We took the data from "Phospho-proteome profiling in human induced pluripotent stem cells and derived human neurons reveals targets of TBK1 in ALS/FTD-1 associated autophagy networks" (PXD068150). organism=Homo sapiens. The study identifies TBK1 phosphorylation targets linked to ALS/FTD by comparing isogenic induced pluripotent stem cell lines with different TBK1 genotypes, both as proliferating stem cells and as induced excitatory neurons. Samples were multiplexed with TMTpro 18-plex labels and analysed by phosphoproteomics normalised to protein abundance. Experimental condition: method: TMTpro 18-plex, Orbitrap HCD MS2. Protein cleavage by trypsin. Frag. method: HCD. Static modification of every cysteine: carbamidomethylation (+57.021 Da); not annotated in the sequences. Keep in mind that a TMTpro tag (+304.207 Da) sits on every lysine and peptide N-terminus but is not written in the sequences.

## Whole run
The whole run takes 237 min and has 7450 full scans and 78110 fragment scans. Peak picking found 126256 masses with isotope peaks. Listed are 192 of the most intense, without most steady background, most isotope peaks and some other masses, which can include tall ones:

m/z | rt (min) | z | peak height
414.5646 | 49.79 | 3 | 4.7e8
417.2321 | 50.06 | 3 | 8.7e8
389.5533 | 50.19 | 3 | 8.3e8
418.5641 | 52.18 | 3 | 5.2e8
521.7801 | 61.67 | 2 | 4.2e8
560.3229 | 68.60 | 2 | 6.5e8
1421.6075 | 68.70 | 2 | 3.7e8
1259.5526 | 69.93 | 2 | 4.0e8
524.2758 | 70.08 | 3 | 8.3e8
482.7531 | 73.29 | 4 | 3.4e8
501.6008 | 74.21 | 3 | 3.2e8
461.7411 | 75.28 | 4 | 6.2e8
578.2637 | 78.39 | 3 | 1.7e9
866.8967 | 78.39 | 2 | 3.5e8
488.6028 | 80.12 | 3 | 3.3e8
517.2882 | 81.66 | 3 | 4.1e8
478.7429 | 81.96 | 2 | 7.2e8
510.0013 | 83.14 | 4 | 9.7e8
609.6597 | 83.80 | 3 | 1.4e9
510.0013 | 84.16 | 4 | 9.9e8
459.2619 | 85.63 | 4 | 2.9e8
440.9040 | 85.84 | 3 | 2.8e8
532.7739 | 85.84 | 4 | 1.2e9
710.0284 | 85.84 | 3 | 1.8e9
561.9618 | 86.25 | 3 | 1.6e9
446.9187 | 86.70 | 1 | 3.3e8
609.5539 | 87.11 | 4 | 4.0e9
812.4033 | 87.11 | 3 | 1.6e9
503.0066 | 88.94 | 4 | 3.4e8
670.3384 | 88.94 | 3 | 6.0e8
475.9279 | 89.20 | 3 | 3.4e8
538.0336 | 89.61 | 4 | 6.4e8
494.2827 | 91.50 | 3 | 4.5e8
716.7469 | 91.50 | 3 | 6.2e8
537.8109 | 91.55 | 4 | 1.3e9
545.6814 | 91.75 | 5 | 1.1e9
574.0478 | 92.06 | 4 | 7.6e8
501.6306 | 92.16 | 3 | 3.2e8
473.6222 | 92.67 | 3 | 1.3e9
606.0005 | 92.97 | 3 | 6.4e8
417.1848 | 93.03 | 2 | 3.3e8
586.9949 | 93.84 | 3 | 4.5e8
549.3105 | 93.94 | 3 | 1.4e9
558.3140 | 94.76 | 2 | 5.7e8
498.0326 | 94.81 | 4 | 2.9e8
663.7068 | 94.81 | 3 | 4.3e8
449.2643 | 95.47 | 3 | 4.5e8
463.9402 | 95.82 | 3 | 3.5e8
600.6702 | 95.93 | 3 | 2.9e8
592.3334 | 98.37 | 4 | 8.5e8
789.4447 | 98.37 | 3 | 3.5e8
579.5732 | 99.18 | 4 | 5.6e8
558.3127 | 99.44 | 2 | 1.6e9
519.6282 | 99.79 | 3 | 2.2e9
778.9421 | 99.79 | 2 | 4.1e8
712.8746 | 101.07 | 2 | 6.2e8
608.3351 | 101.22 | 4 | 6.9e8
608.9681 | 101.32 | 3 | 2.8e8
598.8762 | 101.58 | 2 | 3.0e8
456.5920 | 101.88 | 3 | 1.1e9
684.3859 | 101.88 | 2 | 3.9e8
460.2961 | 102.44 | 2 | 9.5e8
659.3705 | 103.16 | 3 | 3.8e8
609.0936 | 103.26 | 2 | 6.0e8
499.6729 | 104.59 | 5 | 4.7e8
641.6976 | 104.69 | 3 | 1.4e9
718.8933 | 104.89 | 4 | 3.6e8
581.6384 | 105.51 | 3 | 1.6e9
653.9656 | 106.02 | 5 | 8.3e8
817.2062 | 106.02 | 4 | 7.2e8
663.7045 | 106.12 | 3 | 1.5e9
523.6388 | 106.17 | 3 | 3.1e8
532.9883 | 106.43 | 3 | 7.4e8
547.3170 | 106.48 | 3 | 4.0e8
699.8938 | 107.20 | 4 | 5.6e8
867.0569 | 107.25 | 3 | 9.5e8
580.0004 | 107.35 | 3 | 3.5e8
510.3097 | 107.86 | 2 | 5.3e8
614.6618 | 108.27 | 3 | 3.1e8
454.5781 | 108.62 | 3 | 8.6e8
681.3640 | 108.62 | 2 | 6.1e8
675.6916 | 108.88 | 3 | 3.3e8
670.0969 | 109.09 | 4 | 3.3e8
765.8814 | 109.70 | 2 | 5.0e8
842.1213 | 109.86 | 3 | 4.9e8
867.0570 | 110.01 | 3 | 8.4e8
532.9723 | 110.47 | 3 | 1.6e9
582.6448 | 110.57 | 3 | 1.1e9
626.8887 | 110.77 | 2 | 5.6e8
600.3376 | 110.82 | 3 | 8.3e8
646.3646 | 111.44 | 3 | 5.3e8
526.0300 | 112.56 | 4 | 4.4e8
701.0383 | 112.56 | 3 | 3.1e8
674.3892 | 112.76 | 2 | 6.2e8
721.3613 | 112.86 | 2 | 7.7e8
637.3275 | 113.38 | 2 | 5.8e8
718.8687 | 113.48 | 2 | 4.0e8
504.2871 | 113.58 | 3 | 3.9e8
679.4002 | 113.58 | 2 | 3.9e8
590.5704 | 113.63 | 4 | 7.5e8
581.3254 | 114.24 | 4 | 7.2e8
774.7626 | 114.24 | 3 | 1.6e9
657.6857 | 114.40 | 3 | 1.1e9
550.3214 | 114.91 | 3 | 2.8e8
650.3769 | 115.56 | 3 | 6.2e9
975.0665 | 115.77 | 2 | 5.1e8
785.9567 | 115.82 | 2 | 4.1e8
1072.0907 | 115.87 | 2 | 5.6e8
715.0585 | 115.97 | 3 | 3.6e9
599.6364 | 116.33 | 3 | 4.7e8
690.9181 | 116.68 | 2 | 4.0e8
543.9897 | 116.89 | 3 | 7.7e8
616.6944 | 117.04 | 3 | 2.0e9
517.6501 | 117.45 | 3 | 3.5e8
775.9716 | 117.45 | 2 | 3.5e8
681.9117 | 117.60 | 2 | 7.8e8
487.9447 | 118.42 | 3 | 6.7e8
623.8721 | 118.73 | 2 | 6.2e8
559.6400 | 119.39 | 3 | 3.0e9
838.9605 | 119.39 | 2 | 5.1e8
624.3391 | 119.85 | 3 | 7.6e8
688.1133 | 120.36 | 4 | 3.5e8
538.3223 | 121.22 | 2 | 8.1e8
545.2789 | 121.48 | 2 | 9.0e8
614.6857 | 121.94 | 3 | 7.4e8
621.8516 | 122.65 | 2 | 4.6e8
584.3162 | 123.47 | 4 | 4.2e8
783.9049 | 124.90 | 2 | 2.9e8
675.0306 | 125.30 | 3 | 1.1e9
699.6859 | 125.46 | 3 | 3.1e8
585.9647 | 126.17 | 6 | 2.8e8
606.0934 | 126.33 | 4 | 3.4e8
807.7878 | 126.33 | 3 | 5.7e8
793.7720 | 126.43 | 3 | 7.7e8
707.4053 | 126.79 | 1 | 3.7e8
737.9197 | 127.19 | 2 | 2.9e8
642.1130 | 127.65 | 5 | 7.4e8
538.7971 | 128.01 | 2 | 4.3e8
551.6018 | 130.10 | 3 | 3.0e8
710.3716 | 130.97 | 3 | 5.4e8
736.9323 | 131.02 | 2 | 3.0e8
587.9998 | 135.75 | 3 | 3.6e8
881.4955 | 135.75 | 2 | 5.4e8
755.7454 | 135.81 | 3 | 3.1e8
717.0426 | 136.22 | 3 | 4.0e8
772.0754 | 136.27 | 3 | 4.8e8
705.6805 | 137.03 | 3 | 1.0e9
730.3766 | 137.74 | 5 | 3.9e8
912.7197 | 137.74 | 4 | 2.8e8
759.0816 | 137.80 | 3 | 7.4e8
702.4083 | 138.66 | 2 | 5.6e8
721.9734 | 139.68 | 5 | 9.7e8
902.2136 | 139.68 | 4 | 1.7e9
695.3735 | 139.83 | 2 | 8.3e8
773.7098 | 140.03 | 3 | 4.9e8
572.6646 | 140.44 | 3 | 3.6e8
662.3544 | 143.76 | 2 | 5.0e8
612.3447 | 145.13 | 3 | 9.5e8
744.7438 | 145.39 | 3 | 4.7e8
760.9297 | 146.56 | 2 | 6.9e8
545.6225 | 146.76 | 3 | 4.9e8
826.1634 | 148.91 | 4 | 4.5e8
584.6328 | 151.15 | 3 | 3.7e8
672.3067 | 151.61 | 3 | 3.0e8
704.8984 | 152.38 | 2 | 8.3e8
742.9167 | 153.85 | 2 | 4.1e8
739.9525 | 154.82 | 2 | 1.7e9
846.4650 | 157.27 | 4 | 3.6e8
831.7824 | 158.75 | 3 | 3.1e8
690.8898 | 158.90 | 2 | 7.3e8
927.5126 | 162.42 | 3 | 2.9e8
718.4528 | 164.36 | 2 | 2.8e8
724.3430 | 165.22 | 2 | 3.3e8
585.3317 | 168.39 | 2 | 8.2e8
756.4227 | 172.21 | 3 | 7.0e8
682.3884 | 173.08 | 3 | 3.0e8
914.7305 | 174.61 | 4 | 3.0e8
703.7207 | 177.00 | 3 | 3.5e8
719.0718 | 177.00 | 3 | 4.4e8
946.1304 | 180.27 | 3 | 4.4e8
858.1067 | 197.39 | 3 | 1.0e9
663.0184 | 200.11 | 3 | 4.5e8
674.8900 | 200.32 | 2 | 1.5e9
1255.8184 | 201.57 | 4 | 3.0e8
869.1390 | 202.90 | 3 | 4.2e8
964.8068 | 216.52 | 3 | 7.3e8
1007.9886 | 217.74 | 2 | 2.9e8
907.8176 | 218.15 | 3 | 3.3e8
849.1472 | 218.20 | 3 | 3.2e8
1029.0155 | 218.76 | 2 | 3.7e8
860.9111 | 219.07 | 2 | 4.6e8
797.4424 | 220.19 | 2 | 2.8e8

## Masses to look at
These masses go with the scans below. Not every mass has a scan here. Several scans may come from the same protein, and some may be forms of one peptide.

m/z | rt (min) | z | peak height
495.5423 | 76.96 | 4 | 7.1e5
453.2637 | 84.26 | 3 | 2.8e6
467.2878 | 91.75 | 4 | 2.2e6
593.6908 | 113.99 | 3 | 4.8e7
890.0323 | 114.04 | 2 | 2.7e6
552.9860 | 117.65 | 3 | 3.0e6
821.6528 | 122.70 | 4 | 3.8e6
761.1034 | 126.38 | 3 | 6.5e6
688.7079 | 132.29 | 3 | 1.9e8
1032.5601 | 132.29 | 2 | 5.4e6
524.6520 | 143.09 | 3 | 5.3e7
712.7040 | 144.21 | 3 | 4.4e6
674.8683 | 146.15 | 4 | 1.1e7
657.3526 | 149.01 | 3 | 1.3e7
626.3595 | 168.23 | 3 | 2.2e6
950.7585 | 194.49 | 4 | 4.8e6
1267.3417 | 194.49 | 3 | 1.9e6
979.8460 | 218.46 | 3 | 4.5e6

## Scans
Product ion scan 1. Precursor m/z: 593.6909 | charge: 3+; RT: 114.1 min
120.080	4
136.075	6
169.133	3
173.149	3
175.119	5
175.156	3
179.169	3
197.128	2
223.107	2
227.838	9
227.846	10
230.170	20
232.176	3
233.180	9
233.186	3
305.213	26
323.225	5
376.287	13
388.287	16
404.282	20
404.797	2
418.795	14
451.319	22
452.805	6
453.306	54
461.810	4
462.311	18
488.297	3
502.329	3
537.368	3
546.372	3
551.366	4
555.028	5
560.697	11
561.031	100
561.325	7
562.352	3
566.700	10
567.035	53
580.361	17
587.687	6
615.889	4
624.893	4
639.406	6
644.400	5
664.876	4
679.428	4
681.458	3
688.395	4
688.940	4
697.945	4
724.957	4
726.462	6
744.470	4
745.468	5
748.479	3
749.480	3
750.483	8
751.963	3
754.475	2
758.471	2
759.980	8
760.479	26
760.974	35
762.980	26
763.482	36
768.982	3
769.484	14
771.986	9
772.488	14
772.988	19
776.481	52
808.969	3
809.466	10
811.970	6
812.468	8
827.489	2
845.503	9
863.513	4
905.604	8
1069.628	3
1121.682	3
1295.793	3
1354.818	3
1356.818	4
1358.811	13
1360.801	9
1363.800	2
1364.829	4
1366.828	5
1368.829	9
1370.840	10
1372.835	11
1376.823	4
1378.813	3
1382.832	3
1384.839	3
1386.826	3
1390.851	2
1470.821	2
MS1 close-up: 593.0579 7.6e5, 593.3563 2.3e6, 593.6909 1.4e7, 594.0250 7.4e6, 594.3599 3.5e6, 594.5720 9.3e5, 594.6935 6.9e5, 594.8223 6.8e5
Leading candidate: VKS[+79.9663]PVEK
Chance of being right: 0.99
Protein: RAD51-associated protein 1 (RAD51AP1, Q96B01)
Assigned peaks: 451.319 = y1, 580.361 = y2, 679.428 = y3, 776.481 = y4, 688.395 = y6++, 404.282 = b1, 418.795 = b2++, 664.876 = b6++, 562.352 = y2-H2O, 758.471 = y4-H2O, 845.503 = y5-H3PO4, 639.406 = y6-H3PO4++, 905.604 = b3-H3PO4, 453.306 = b3-H3PO4++, 551.366 = b5-H3PO4++, 615.889 = b6-H3PO4++, 376.287 = a1, 561.031 = p-H3PO4+++, 587.687 = p-H2O+++, 305.213 = intact tag

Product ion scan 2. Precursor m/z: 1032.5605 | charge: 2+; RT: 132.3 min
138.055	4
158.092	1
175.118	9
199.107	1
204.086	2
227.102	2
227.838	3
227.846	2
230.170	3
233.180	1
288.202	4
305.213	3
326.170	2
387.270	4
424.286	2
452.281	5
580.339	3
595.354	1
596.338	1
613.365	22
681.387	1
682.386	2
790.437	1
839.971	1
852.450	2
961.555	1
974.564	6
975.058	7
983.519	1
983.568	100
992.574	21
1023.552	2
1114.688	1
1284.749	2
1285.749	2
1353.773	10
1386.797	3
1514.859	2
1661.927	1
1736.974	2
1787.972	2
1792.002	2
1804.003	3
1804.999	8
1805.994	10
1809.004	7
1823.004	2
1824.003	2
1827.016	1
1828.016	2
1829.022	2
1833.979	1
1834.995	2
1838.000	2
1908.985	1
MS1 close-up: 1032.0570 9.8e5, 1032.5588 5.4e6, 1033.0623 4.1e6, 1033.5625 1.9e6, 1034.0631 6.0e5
Leading candidate: FQTGNKS[+79.9663]PEVLR
Chance of being right: 0.99
Protein: Chloride channel CLIC-like protein 1 (CLCC1, Q96S66)
Assigned peaks: 175.118 = y1, 288.202 = y2, 387.270 = y3, 613.365 = y5, 452.281 = b1, 580.339 = b2, 681.387 = b3, 852.450 = b5, 1284.749 = b6, 158.092 = y1-NH3, 595.354 = y5-H2O, 596.338 = y5-NH3, 682.386 = y6-H3PO4, 1114.688 = y7-H3PO4, 1285.749 = y9-H3PO4, 1386.797 = y10-H3PO4, 1514.859 = y11-H3PO4, 1353.773 = b7-H3PO4, 790.437 = b9-H3PO4++, 839.971 = b10-H3PO4++, 424.286 = a1, 983.568 = p-H3PO4++, 1023.552 = p-H2O++, 199.107 = internal PE-CO, 227.102 = internal PE, 326.170 = internal PEV, 305.213 = intact tag

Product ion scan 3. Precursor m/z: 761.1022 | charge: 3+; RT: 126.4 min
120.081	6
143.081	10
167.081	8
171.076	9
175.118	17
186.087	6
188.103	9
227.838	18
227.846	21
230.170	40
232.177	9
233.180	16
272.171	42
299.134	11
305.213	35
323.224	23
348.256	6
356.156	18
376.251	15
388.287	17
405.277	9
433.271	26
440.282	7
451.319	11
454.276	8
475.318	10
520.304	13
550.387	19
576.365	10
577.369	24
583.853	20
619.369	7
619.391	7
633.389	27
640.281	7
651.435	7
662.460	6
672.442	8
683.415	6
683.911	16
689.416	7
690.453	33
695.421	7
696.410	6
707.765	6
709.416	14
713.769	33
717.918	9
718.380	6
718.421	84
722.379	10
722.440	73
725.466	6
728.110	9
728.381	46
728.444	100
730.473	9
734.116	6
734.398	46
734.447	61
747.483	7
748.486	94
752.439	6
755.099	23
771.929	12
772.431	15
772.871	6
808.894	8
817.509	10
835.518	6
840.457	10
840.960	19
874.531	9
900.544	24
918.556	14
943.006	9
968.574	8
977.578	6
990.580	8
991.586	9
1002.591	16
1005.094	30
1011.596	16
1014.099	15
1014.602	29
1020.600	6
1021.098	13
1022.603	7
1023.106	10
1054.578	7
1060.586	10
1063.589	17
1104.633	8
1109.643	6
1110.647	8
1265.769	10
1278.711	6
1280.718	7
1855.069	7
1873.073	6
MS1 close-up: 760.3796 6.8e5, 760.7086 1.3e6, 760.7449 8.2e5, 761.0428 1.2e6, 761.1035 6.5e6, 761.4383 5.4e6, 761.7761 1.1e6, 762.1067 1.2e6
Leading candidate: QSVDKVTS[+79.9663]PTKV
Chance of being right: 0.90
Could also be: QSVDKVT[+79.9663]SPTKV (prob. 0.05)
Localization is not certain.
Protein: Caldesmon (CALD1, Q05682)
Assigned peaks, assuming the first: 550.387 = y2, 651.435 = y3, 748.486 = y4, 433.271 = b1, 520.304 = b2, 619.369 = b3, 734.398 = b4, 583.853 = b5++, 1265.769 = b6, 633.389 = b6++, 683.911 = b7++, 730.473 = y4-H2O, 817.509 = y5-H3PO4, 918.556 = y6-H3PO4, 725.466 = y8-H3PO4++, 718.421 = b8-H3PO4++, 405.277 = a1, 728.444 = p-H3PO4+++, 755.099 = p-H2O+++, 305.213 = intact tag

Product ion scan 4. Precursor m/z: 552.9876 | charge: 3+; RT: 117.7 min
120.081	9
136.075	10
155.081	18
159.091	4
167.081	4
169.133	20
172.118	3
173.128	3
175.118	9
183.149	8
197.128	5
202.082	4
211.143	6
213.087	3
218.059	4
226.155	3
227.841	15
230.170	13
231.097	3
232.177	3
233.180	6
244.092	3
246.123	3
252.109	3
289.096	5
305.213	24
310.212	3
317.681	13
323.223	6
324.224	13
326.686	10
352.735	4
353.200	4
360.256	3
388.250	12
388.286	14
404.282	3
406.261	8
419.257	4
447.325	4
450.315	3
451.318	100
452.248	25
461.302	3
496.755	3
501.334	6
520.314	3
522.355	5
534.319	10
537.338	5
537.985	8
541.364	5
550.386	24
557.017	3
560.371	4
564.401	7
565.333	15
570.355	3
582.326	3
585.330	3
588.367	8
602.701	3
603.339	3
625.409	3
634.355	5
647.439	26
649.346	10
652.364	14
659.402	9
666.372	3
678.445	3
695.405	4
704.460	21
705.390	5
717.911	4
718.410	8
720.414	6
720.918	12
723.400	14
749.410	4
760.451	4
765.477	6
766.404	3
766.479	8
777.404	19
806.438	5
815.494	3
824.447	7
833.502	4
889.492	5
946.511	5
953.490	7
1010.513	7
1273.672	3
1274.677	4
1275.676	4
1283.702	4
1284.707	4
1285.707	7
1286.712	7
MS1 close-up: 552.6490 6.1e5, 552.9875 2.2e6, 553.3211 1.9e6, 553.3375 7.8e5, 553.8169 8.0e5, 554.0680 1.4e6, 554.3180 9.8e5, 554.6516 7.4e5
Leading candidate: M[+15.9949]ISATEGPVK
Chance of being right: 0.99
Protein: MTOR-associated protein MEAK7 (MEAK7, Q6P9B6)
Assigned peaks: 451.318 = y1, 550.386 = y2, 647.439 = y3, 324.224 = y3++, 704.460 = y4, 352.735 = y4++, 833.502 = y5, 452.248 = b1, 565.333 = b2, 652.364 = b3, 723.400 = b4, 824.447 = b5, 953.490 = b6, 1010.513 = b7, 815.494 = y5-H2O, 501.334 = b2-CH4SO, 588.367 = b3-CH4SO, 634.355 = b3-H2O, 659.402 = b4-CH4SO, 705.390 = b4-H2O, 760.451 = b5-CH4SO, 806.438 = b5-H2O, 889.492 = b6-CH4SO, 946.511 = b7-CH4SO, 537.338 = a2, 695.405 = a4, 305.213 = intact tag
Probably co-isolated: TQDQISNIK, charge 3, m/z 552.33; its peaks: 534.319 = b2, 564.401 = y2, 649.346 = b3, 678.445 = y3, 765.477 = y4, 777.404 = b4

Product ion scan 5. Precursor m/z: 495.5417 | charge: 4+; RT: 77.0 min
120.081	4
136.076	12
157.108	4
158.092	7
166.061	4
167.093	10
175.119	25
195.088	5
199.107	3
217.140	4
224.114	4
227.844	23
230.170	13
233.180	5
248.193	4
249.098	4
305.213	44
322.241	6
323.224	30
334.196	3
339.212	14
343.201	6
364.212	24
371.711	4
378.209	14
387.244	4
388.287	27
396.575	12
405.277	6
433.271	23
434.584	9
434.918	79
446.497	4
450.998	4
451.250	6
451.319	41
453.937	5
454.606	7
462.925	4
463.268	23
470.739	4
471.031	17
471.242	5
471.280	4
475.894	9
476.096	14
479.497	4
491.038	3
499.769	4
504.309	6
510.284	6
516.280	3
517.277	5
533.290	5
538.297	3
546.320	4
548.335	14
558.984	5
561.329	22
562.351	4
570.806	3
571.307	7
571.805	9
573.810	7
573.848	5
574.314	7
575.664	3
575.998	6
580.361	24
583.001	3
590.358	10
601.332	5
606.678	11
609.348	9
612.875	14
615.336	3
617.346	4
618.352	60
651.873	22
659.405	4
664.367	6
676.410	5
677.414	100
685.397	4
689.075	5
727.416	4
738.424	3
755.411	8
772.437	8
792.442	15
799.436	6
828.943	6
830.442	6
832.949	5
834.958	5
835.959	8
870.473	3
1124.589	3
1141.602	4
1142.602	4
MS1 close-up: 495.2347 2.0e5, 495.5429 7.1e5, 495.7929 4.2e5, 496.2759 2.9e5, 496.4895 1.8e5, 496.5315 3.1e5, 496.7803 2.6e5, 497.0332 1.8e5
Leading candidate: QAGGHKDPEK
Chance of being right: 0.99
Protein: Tubulin-specific chaperone E (TBCE, Q15813)
Assigned peaks: 451.319 = y1, 580.361 = y2, 677.414 = y3, 339.212 = y3++, 792.442 = y4, 612.875 = y5++, 454.606 = y6+++, 738.424 = y8++, 433.271 = b1, 504.309 = b2, 561.329 = b3, 618.352 = b4, 755.411 = b5, 378.209 = b5++, 396.575 = b6+++, 651.873 = b7++, 434.918 = b7+++, 510.284 = b9+++, 562.351 = y2-H2O, 659.405 = y3-H2O, 601.332 = b4-NH3, 405.277 = a1, 590.358 = a4, 727.416 = a5, 491.038 = p-H2O++++, 167.093 = internal GH-CO, 195.088 = internal GH, 548.335 = internal KD, 685.397 = internal HKD, 305.213 = intact tag

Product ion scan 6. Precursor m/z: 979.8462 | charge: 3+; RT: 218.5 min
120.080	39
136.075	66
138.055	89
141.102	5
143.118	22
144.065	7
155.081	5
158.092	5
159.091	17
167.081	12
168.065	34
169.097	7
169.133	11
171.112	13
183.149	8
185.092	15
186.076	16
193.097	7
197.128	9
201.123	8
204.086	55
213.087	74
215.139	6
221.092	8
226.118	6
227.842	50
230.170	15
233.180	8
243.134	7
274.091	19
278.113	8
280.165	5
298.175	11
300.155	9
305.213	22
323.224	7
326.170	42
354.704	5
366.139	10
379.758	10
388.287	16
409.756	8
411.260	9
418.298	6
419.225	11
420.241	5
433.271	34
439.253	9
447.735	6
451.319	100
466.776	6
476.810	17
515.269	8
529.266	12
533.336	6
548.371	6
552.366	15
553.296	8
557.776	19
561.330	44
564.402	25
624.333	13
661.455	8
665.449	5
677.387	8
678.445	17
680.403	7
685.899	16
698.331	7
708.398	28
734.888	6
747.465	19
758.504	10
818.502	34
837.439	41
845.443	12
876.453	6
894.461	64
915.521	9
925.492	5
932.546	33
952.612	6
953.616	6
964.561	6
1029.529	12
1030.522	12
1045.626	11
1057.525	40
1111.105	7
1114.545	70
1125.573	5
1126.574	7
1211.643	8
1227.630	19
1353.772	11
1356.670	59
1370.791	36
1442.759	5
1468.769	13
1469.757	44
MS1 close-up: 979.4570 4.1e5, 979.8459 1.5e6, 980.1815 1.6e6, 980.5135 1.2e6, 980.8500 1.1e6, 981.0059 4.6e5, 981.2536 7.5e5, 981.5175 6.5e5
Leading candidate: QQFEGYGLEIPDILNAS[+79.9663]NLK
Chance of being right: 0.99
Protein: Translation machinery-associated protein 16 (TMA16, Q96EY4)
Assigned peaks: 451.319 = y1, 564.402 = y2, 678.445 = y3, 845.443 = y4, 1030.522 = y6, 1468.769 = y10, 734.888 = y10++, 433.271 = b1, 561.330 = b2, 708.398 = b3, 837.439 = b4, 894.461 = b5, 1057.525 = b6, 1114.545 = b7, 1227.630 = b8, 1356.670 = b9, 1469.757 = b10, 747.465 = y4-H3PO4, 818.502 = y5-H3PO4, 409.756 = y5-H3PO4++, 932.546 = y6-H3PO4, 466.776 = y6-H3PO4++, 1045.626 = y7-H3PO4, 1126.574 = y7-NH3, 1370.791 = y10-H3PO4, 685.899 = y10-H3PO4++, 876.453 = b5-H2O, 533.336 = a2, 680.403 = a3, 1029.529 = a6, 143.118 = internal GL-CO, 171.112 = internal GL, 185.092 = internal PD-CO, 193.097 = internal GY-CO, 213.087 = internal PD, 215.139 = internal LE-CO, 221.092 = internal GY, 243.134 = internal LE, 278.113 = internal GYG, 300.155 = internal GLE, 326.170 = internal IPD, 439.253 = internal IPDI, 553.296 = internal PDILN, 624.333 = internal PDILNA, 120.080 = immonium F, 136.075 = immonium Y, 305.213 = intact tag

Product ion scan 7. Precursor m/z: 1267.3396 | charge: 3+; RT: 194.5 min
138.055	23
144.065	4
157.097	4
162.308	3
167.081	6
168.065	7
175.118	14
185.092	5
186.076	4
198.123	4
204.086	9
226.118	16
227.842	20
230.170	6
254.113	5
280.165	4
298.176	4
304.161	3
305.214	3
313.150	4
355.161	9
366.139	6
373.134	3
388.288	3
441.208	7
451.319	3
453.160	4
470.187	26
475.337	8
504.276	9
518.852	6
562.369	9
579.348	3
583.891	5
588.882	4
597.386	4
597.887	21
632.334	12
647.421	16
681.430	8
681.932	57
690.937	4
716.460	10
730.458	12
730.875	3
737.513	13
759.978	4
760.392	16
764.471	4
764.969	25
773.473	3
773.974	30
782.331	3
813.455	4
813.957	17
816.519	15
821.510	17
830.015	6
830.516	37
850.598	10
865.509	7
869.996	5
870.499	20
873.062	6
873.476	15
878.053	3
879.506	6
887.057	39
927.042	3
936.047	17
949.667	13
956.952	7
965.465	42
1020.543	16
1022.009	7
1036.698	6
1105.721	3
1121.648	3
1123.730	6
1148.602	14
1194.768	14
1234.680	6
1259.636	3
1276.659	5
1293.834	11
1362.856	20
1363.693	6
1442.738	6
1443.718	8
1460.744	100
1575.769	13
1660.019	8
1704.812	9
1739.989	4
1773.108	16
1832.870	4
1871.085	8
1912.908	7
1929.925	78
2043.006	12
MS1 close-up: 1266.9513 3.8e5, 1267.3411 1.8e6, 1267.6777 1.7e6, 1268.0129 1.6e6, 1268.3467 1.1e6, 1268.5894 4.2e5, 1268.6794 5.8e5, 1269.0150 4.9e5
Leading candidate: KLVSSAVS[+79.9663]PSIIPQEDPSQQFLQQSLER
Chance of being right: 0.99
Protein: Integrator complex subunit 4 (INTS4, Q96HW7)
Assigned peaks: 175.118 = y1, 304.161 = y2, 504.276 = y4, 632.334 = y5, 760.392 = y6, 873.476 = y7, 1020.543 = y8, 1148.602 = y9, 1276.659 = y10, 1363.693 = y11, 1460.744 = y12, 730.875 = y12++, 1575.769 = y13, 1704.812 = y14, 1832.870 = y15, 1929.925 = y16, 965.465 = y16++, 2043.006 = y17, 1022.009 = y17++, 737.513 = b1, 850.598 = b2, 949.667 = b3, 475.337 = b3++, 1036.698 = b4, 518.852 = b4++, 1123.730 = b5, 562.369 = b5++, 1194.768 = b6, 597.887 = b6++, 1293.834 = b7, 647.421 = b7++, 879.506 = b11++, 1871.085 = b12, 936.047 = b12++, 1259.636 = y10-NH3, 1442.738 = y12-H2O, 1443.718 = y12-NH3, 1912.908 = y16-NH3, 956.952 = y16-NH3++, 1105.721 = b5-H2O, 588.882 = b6-H2O++, 1362.856 = b8-H3PO4, 681.932 = b8-H3PO4++, 730.458 = b9-H3PO4++, 773.974 = b10-H3PO4++, 813.957 = b10-H2O++, 1660.019 = b11-H3PO4, 1739.989 = b11-H2O, 830.516 = b11-H3PO4++, 870.499 = b11-H2O++, 1773.108 = b12-H3PO4, 887.057 = b12-H3PO4++, 927.042 = b12-H2O++, 1121.648 = b16-H3PO4++, 1234.680 = p-H3PO4+++, 157.097 = internal PS-CO, 167.081 = internal PS-H2O, 185.092 = internal PS, 198.123 = internal PQ-CO, 226.118 = internal PQ, 280.165 = internal PSI-H2O, 298.176 = internal PSI, 313.150 = internal PSQ, 355.161 = internal PQE, 373.134 = internal QED, 441.208 = internal PSQQ, 470.187 = internal PQED, 305.214 = intact tag

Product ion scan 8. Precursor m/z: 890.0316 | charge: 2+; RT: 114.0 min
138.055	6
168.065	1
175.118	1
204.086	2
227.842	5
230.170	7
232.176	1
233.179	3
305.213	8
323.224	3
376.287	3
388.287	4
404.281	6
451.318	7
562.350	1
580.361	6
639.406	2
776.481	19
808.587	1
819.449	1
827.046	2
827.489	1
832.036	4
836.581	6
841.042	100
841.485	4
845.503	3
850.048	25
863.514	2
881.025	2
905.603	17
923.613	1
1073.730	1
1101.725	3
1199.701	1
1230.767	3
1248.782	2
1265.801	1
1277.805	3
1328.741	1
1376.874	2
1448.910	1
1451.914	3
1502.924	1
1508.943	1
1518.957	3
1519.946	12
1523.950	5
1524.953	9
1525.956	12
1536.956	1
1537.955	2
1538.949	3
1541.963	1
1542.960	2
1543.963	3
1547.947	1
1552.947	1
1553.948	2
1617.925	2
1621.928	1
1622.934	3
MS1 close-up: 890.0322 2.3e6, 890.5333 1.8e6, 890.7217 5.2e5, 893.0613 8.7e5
The same neutral mass as scan 1, at another charge and at about the same time. The peaks in common include scan 1's b1, y1, y2 and y4.
Leading candidate: VKS[+79.9663]PVEK
Chance of being right: 0.99
Protein: RAD51-associated protein 1 (RAD51AP1, Q96B01)
Assigned peaks: 451.318 = y1, 580.361 = y2, 776.481 = y4, 404.281 = b1, 836.581 = b2, 1199.701 = b5, 1328.741 = b6, 562.350 = y2-H2O, 845.503 = y5-H3PO4, 1277.805 = y6-H3PO4, 639.406 = y6-H3PO4++, 905.603 = b3-H3PO4, 1101.725 = b5-H3PO4, 1230.767 = b6-H3PO4, 376.287 = a1, 808.587 = a2, 841.042 = p-H3PO4++, 881.025 = p-H2O++, 305.213 = intact tag

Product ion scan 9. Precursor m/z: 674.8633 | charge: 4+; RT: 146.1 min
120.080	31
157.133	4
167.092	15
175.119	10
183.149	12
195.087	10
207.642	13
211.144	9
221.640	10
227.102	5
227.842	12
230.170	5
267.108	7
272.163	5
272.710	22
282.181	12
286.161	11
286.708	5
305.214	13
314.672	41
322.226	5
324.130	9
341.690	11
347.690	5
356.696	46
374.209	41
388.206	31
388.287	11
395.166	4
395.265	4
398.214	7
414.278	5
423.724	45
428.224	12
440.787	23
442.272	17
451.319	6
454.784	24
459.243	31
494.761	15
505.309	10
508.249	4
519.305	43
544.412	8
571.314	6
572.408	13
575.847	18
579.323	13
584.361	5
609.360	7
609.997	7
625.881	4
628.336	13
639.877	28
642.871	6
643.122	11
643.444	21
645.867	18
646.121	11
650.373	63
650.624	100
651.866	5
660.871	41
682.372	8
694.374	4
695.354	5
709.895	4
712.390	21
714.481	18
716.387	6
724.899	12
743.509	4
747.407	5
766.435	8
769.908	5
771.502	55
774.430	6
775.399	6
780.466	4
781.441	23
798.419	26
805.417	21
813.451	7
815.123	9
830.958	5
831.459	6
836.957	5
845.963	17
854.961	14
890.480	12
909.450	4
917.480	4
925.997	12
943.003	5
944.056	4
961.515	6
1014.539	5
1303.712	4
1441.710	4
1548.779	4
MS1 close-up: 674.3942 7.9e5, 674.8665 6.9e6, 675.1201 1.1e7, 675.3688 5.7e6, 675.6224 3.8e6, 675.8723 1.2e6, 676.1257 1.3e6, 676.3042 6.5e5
Leading candidate: HEGFAAALGDGKEPEGIFSR
Chance of being right: 0.99
Protein: Large ribosomal subunit protein bL20m (MRPL20, Q9BYC9)
Assigned peaks: 175.119 = y1, 579.323 = y5, 805.417 = y7, 712.390 = y10++, 769.908 = y11++, 798.419 = y12++, 854.961 = y13++, 890.480 = y14++, 925.997 = y15++, 961.515 = y16++, 442.272 = b1, 221.640 = b1++, 571.314 = b2, 286.161 = b2++, 628.336 = b3, 314.672 = b3++, 775.399 = b4, 388.206 = b4++, 423.724 = b5++, 917.480 = b6, 459.243 = b6++, 494.761 = b7++, 845.963 = y13-H2O++, 414.278 = a1, 747.407 = a4, 120.080 = immonium F, 305.214 = intact tag

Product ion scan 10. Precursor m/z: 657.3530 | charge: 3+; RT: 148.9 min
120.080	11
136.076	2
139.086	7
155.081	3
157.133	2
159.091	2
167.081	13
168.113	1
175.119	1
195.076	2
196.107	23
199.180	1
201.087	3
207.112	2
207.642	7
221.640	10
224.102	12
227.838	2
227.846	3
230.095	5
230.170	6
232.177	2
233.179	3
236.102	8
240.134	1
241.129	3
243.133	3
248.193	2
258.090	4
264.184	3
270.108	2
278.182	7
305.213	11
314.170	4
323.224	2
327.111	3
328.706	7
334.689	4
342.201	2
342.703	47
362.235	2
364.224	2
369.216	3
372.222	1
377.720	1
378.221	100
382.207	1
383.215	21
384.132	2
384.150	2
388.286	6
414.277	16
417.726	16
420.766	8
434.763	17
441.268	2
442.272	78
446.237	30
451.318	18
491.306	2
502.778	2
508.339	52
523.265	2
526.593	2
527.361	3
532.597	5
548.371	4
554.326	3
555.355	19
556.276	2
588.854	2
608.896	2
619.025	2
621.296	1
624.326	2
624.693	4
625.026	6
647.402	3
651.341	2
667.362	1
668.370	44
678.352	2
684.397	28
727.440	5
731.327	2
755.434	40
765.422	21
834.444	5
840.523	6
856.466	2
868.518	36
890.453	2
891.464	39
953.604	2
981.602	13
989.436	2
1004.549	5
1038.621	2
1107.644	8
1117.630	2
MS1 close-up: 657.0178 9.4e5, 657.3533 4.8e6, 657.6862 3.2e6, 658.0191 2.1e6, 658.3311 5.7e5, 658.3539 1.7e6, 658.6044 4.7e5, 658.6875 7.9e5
Leading candidate: HIEALLGS[+79.9663]PCGK
Chance of being right: 0.99
Protein: Isoform 3 of Cysteine--tRNA ligase, cytoplasmic (CARS1, P49589-3)
Assigned peaks: 451.318 = y1, 508.339 = y2, 668.370 = y3, 334.689 = y3++, 765.422 = y4, 383.215 = y4++, 989.436 = y6, 442.272 = b1, 221.640 = b1++, 555.355 = b2, 278.182 = b2++, 684.397 = b3, 342.703 = b3++, 755.434 = b4, 378.221 = b4++, 868.518 = b5, 434.763 = b5++, 981.602 = b6, 491.306 = b6++, 1038.621 = b7, 834.444 = y5-H3PO4, 417.726 = y5-H3PO4++, 891.464 = y6-H3PO4, 446.237 = y6-H3PO4++, 1004.549 = y7-H3PO4, 502.778 = y7-H3PO4++, 1117.630 = y8-H3PO4, 369.216 = b4-H2O++, 1107.644 = b8-H3PO4, 554.326 = b8-H3PO4++, 414.277 = a1, 527.361 = a2, 727.440 = a4, 840.523 = a5, 953.604 = a6, 624.693 = p-H3PO4+++, 651.341 = p-H2O+++, 201.087 = internal EA, 230.095 = internal PC-CO, 243.133 = internal IE, 258.090 = internal PC, 314.170 = internal IEA, 305.213 = intact tag, 625.026 = p-H3PO4+++ isotope

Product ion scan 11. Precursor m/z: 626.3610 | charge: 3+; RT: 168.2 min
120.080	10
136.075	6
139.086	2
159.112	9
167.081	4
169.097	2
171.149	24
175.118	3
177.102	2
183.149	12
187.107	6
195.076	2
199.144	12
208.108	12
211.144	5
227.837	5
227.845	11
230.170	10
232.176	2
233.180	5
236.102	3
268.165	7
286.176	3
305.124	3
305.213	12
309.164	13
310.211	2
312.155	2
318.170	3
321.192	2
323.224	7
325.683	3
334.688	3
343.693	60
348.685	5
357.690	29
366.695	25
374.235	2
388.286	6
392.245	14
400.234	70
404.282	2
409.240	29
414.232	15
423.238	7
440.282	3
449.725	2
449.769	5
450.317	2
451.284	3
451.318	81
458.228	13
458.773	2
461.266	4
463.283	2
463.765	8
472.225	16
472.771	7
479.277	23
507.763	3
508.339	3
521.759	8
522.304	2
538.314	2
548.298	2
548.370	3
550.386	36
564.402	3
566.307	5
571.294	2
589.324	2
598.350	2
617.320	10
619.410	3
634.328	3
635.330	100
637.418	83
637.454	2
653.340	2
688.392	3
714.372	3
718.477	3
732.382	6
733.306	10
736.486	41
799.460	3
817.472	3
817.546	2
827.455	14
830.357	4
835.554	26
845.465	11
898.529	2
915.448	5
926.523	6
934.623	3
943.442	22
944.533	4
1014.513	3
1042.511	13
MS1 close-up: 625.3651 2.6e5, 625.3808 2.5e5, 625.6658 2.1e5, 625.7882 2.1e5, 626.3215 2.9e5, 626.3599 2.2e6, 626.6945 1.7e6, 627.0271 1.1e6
Leading candidate: SSSS[+79.9663]PLVVVSVK
Chance of being right: 0.95
Protein: RAD51-associated protein 1 (RAD51AP1, Q96B01)
Assigned peaks: 451.318 = y1, 550.386 = y2, 637.418 = y3, 736.486 = y4, 835.554 = y5, 934.623 = y6, 392.245 = b1, 479.277 = b2, 566.307 = b3, 733.306 = b4, 830.357 = b5, 943.442 = b6, 1042.511 = b7, 619.410 = y3-H2O, 310.211 = y3-H2O++, 718.477 = y4-H2O, 817.546 = y5-H2O, 461.266 = b2-H2O, 548.298 = b3-H2O, 635.330 = b4-H3PO4, 732.382 = b5-H3PO4, 845.465 = b6-H3PO4, 944.533 = b7-H3PO4, 451.284 = a2, 538.314 = a3, 915.448 = a6, 1014.513 = a7, 159.112 = internal VS-CO, 169.097 = internal VS-H2O, 171.149 = internal VV-CO, 183.149 = internal PL-CO, 187.107 = internal VS, 199.144 = internal VV, 211.144 = internal PL, 268.165 = internal VVS-H2O, 286.176 = internal VVS, 305.213 = intact tag

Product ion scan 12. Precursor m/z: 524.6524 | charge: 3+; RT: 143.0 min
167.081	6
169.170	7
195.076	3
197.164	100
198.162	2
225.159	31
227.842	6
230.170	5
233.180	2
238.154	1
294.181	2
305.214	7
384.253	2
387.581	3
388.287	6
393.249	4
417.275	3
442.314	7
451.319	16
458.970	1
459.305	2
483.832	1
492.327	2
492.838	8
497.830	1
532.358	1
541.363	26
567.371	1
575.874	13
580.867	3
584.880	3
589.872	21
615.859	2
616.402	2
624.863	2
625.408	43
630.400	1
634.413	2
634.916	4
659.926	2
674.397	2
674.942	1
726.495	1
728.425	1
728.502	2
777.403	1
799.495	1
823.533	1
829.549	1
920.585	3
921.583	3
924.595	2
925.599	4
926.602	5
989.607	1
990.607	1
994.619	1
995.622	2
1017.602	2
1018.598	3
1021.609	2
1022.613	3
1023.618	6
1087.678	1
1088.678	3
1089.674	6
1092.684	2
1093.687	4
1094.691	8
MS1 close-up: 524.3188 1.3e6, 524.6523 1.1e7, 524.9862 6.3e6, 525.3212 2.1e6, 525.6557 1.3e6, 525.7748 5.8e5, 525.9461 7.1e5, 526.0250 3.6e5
Leading candidate: unknown

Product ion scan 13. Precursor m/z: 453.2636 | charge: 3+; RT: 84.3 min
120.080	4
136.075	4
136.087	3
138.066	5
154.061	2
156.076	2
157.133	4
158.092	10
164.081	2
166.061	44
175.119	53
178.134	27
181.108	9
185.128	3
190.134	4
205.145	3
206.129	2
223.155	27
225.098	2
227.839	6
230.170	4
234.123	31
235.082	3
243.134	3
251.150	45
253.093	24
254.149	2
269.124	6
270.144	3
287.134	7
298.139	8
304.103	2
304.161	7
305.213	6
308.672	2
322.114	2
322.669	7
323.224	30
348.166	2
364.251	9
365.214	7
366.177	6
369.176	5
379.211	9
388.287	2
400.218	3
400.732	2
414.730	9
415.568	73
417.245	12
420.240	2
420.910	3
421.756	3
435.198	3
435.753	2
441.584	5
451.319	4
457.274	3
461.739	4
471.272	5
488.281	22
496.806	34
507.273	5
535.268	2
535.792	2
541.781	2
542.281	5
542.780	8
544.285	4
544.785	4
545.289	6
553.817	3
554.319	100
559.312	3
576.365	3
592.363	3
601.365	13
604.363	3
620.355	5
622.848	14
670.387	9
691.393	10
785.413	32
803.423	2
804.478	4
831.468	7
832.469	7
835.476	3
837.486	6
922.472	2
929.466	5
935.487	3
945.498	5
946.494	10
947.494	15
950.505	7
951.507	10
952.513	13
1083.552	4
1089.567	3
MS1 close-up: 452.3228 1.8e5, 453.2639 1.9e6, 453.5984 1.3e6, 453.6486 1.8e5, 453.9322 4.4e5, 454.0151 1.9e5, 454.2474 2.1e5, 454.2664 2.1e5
Leading candidate: LHDSLAIER
Chance of being right: 0.99
Protein: Signal peptidase complex subunit 2 (SPCS2, Q15005)
Assigned peaks: 175.119 = y1, 304.161 = y2, 417.245 = y3, 488.281 = y4, 601.365 = y5, 803.423 = y7, 670.387 = b3, 379.211 = b4++, 435.753 = b5++, 471.272 = b6++, 158.092 = y1-NH3, 287.134 = y2-NH3, 400.218 = y3-NH3, 785.413 = y7-H2O, 922.472 = y8-H2O, 461.739 = y8-H2O++, 305.213 = intact tag

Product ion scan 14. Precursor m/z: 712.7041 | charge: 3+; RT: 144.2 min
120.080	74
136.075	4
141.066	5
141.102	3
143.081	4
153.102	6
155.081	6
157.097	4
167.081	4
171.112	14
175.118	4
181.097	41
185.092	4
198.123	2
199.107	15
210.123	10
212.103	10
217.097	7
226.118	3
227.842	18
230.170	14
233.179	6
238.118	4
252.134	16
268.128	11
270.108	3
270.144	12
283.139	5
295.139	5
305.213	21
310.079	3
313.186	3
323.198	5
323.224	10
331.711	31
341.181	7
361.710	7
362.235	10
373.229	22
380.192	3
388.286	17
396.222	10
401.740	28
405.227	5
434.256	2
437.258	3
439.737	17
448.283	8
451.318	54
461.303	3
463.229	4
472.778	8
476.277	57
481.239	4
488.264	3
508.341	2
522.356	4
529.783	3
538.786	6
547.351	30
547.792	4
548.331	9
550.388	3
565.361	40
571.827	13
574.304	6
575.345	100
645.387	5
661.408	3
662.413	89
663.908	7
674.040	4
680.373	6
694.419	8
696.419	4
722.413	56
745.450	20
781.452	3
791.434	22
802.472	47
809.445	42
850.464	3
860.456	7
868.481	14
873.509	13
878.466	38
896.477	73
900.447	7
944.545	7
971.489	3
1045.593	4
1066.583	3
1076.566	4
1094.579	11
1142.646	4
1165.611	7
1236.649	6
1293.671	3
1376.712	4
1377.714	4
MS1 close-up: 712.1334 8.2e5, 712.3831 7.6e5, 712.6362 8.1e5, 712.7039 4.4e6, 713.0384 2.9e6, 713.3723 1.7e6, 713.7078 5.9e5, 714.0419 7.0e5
Leading candidate: GNVFSSPTAAGT[+79.9663]PNK
Chance of being right: 0.99
Protein: Caldesmon (CALD1, Q05682)
Assigned peaks: 451.318 = y1, 565.361 = y2, 662.413 = y3, 331.711 = y3++, 900.447 = y5, 971.489 = y6, 362.235 = b1, 476.277 = b2, 575.345 = b3, 722.413 = b4, 809.445 = b5, 896.477 = b6, 1094.579 = b8, 1165.611 = b9, 1236.649 = b10, 1293.671 = b11, 548.331 = y2-NH3, 645.387 = y3-NH3, 323.198 = y3-NH3++, 745.450 = y4-H3PO4, 373.229 = y4-H3PO4++, 802.472 = y5-H3PO4, 401.740 = y5-H3PO4++, 873.509 = y6-H3PO4, 437.258 = y6-H3PO4++, 944.545 = y7-H3PO4, 472.778 = y7-H3PO4++, 1045.593 = y8-H3PO4, 1142.646 = y9-H3PO4, 571.827 = y9-H3PO4++, 791.434 = b5-H2O, 878.466 = b6-H2O, 1076.566 = b8-H2O, 1376.712 = b12-H3PO4, 448.283 = a2, 547.351 = a3, 694.419 = a4, 781.452 = a5, 868.481 = a6, 1066.583 = a8, 143.081 = internal AA, 157.097 = internal SP-CO, 167.081 = internal SP-H2O, 171.112 = internal PT-CO, 181.097 = internal PT-H2O, 185.092 = internal SP, 199.107 = internal PT, 212.103 = internal PN, 252.134 = internal PTA-H2O, 270.144 = internal PTA, 310.079 = internal AGT[+79.9663], 341.181 = internal PTAA, 120.080 = immonium F, 305.213 = intact tag, 1377.714 = b12-H3PO4 isotope

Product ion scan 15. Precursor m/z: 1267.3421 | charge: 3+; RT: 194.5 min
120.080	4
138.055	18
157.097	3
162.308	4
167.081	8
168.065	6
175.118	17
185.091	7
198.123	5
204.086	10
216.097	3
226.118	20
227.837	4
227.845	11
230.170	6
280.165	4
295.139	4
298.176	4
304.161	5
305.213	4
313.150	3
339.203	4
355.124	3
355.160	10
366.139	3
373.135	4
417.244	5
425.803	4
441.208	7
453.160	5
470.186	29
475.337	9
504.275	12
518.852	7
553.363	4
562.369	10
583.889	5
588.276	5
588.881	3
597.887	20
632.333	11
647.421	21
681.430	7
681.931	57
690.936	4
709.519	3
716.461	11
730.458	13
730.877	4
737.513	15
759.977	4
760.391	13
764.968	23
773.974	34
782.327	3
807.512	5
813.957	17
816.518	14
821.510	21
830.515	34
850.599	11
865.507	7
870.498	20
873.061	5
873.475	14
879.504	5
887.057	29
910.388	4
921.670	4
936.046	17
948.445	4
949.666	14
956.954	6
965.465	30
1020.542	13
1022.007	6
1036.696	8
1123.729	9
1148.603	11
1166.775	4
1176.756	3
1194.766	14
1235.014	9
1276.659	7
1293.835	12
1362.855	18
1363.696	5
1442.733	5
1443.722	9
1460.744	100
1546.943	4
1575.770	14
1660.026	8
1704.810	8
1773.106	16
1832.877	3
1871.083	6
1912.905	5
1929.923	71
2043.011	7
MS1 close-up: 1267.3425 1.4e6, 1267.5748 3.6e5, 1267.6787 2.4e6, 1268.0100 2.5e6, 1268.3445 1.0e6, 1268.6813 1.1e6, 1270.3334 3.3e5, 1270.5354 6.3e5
Same precursor as scan 7 and at about the same time. Recurring here: scan 7's y12++, y13, y14, y15, y16, y16++, y17 and y17++.
Leading candidate: KLVSSAVS[+79.9663]PSIIPQEDPSQQFLQQSLER
Chance of being right: 0.98
Protein: Integrator complex subunit 4 (INTS4, Q96HW7)
Assigned peaks: 175.118 = y1, 304.161 = y2, 417.244 = y3, 504.275 = y4, 632.333 = y5, 760.391 = y6, 873.475 = y7, 1020.542 = y8, 1148.603 = y9, 1276.659 = y10, 1363.696 = y11, 1460.744 = y12, 730.877 = y12++, 1575.770 = y13, 1704.810 = y14, 1832.877 = y15, 1929.923 = y16, 965.465 = y16++, 2043.011 = y17, 1022.007 = y17++, 737.513 = b1, 850.599 = b2, 425.803 = b2++, 949.666 = b3, 475.337 = b3++, 1036.696 = b4, 518.852 = b4++, 1123.729 = b5, 562.369 = b5++, 1194.766 = b6, 597.887 = b6++, 1293.835 = b7, 647.421 = b7++, 879.504 = b11++, 1871.083 = b12, 936.046 = b12++, 1442.733 = y12-H2O, 1443.722 = y12-NH3, 1912.905 = y16-NH3, 956.954 = y16-NH3++, 553.363 = b5-H2O++, 1176.756 = b6-H2O, 588.881 = b6-H2O++, 1362.855 = b8-H3PO4, 681.931 = b8-H3PO4++, 730.458 = b9-H3PO4++, 1546.943 = b10-H3PO4, 773.974 = b10-H3PO4++, 813.957 = b10-H2O++, 1660.026 = b11-H3PO4, 830.515 = b11-H3PO4++, 870.498 = b11-H2O++, 1773.106 = b12-H3PO4, 887.057 = b12-H3PO4++, 709.519 = a1, 921.670 = a3, 1166.775 = a6, 157.097 = internal PS-CO, 167.081 = internal PS-H2O, 185.091 = internal PS, 198.123 = internal PQ-CO, 216.097 = internal SQ, 226.118 = internal PQ, 280.165 = internal PSI-H2O, 295.139 = internal PSQ-H2O, 298.176 = internal PSI, 313.150 = internal PSQ, 339.203 = internal IPQ, 355.124 = internal QED-H2O, 355.160 = internal PQE, 373.135 = internal QED, 441.208 = internal PSQQ, 470.186 = internal PQED, 588.276 = internal PSQQF, 120.080 = immonium F, 305.213 = intact tag

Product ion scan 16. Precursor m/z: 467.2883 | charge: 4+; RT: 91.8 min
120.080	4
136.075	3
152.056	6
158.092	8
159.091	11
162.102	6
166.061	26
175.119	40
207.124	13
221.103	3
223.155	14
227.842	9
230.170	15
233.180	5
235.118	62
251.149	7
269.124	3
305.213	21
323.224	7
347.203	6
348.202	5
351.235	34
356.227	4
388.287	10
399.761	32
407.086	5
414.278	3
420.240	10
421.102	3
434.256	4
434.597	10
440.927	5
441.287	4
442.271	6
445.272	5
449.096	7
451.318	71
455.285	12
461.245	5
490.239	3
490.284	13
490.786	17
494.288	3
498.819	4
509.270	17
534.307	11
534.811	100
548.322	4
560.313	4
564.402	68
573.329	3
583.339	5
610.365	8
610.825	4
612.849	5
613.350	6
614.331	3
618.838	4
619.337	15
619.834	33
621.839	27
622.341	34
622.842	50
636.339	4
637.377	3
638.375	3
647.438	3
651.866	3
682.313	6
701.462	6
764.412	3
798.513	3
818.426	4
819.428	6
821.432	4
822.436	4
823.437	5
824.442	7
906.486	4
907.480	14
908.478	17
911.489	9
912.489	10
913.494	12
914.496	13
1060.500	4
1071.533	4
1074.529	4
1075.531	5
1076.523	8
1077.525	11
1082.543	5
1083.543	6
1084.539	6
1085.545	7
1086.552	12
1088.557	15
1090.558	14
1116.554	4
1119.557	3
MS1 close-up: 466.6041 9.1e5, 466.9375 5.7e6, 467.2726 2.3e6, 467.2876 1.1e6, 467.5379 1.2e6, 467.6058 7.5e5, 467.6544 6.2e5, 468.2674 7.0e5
Leading candidate: EKSDPHIK
Chance of being right: 0.95
Protein: Fibroblast growth factor 2 (FGF2, P09038)
Assigned peaks: 451.318 = y1, 564.402 = y2, 701.462 = y3, 351.235 = y3++, 798.513 = y4, 399.761 = y4++, 434.256 = b1, 534.811 = b4++, 583.339 = b5++, 651.866 = b6++, 348.202 = internal PHI, 305.213 = intact tag

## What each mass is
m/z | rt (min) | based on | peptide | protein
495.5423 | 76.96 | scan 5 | QAGGHKDPEK | TBCE
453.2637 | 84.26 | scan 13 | LHDSLAIER | SPCS2
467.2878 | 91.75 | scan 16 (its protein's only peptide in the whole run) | EKSDPHIK | FGF2 (rests on one peptide)
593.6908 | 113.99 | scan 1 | VKS[+79.9663]PVEK | RAD51AP1
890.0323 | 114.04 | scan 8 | VKS[+79.9663]PVEK | RAD51AP1
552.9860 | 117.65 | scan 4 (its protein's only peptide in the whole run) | M[+15.9949]ISATEGPVK | MEAK7 (rests on one peptide)
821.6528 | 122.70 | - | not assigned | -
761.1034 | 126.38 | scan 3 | QSVDKVTS[+79.9663]PTKV (site uncertain) | CALD1
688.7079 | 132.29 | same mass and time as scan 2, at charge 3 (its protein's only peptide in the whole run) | FQTGNKS[+79.9663]PEVLR | CLCC1 (rests on one peptide)
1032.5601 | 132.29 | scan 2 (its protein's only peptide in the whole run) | FQTGNKS[+79.9663]PEVLR | CLCC1 (rests on one peptide)
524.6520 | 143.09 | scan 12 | not assigned | -
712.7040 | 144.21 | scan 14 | GNVFSSPTAAGT[+79.9663]PNK | CALD1
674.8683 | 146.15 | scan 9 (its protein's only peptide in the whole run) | HEGFAAALGDGKEPEGIFSR | MRPL20 (rests on one peptide)
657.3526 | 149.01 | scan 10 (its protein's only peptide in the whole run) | HIEALLGS[+79.9663]PCGK | CARS1 (rests on one peptide)
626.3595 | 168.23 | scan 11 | SSSS[+79.9663]PLVVVSVK | RAD51AP1
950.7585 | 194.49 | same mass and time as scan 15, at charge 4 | KLVSSAVS[+79.9663]PSIIPQEDPSQQFLQQSLER | INTS4
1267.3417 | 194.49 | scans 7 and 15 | KLVSSAVS[+79.9663]PSIIPQEDPSQQFLQQSLER | INTS4
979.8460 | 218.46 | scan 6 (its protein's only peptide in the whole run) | QQFEGYGLEIPDILNAS[+79.9663]NLK | TMA16 (rests on one peptide)

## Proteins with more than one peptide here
- Scans 1, 8 and 11: 2 peptides of RAD51-associated protein 1 (RAD51AP1, Q96B01). These scans cover residues 239-245 and 315-326 of its 352 residues.
- Scans 3 and 14: 2 peptides of Caldesmon (CALD1, Q05682). These scans cover residues 719-733 and 782-793 of its 793 residues.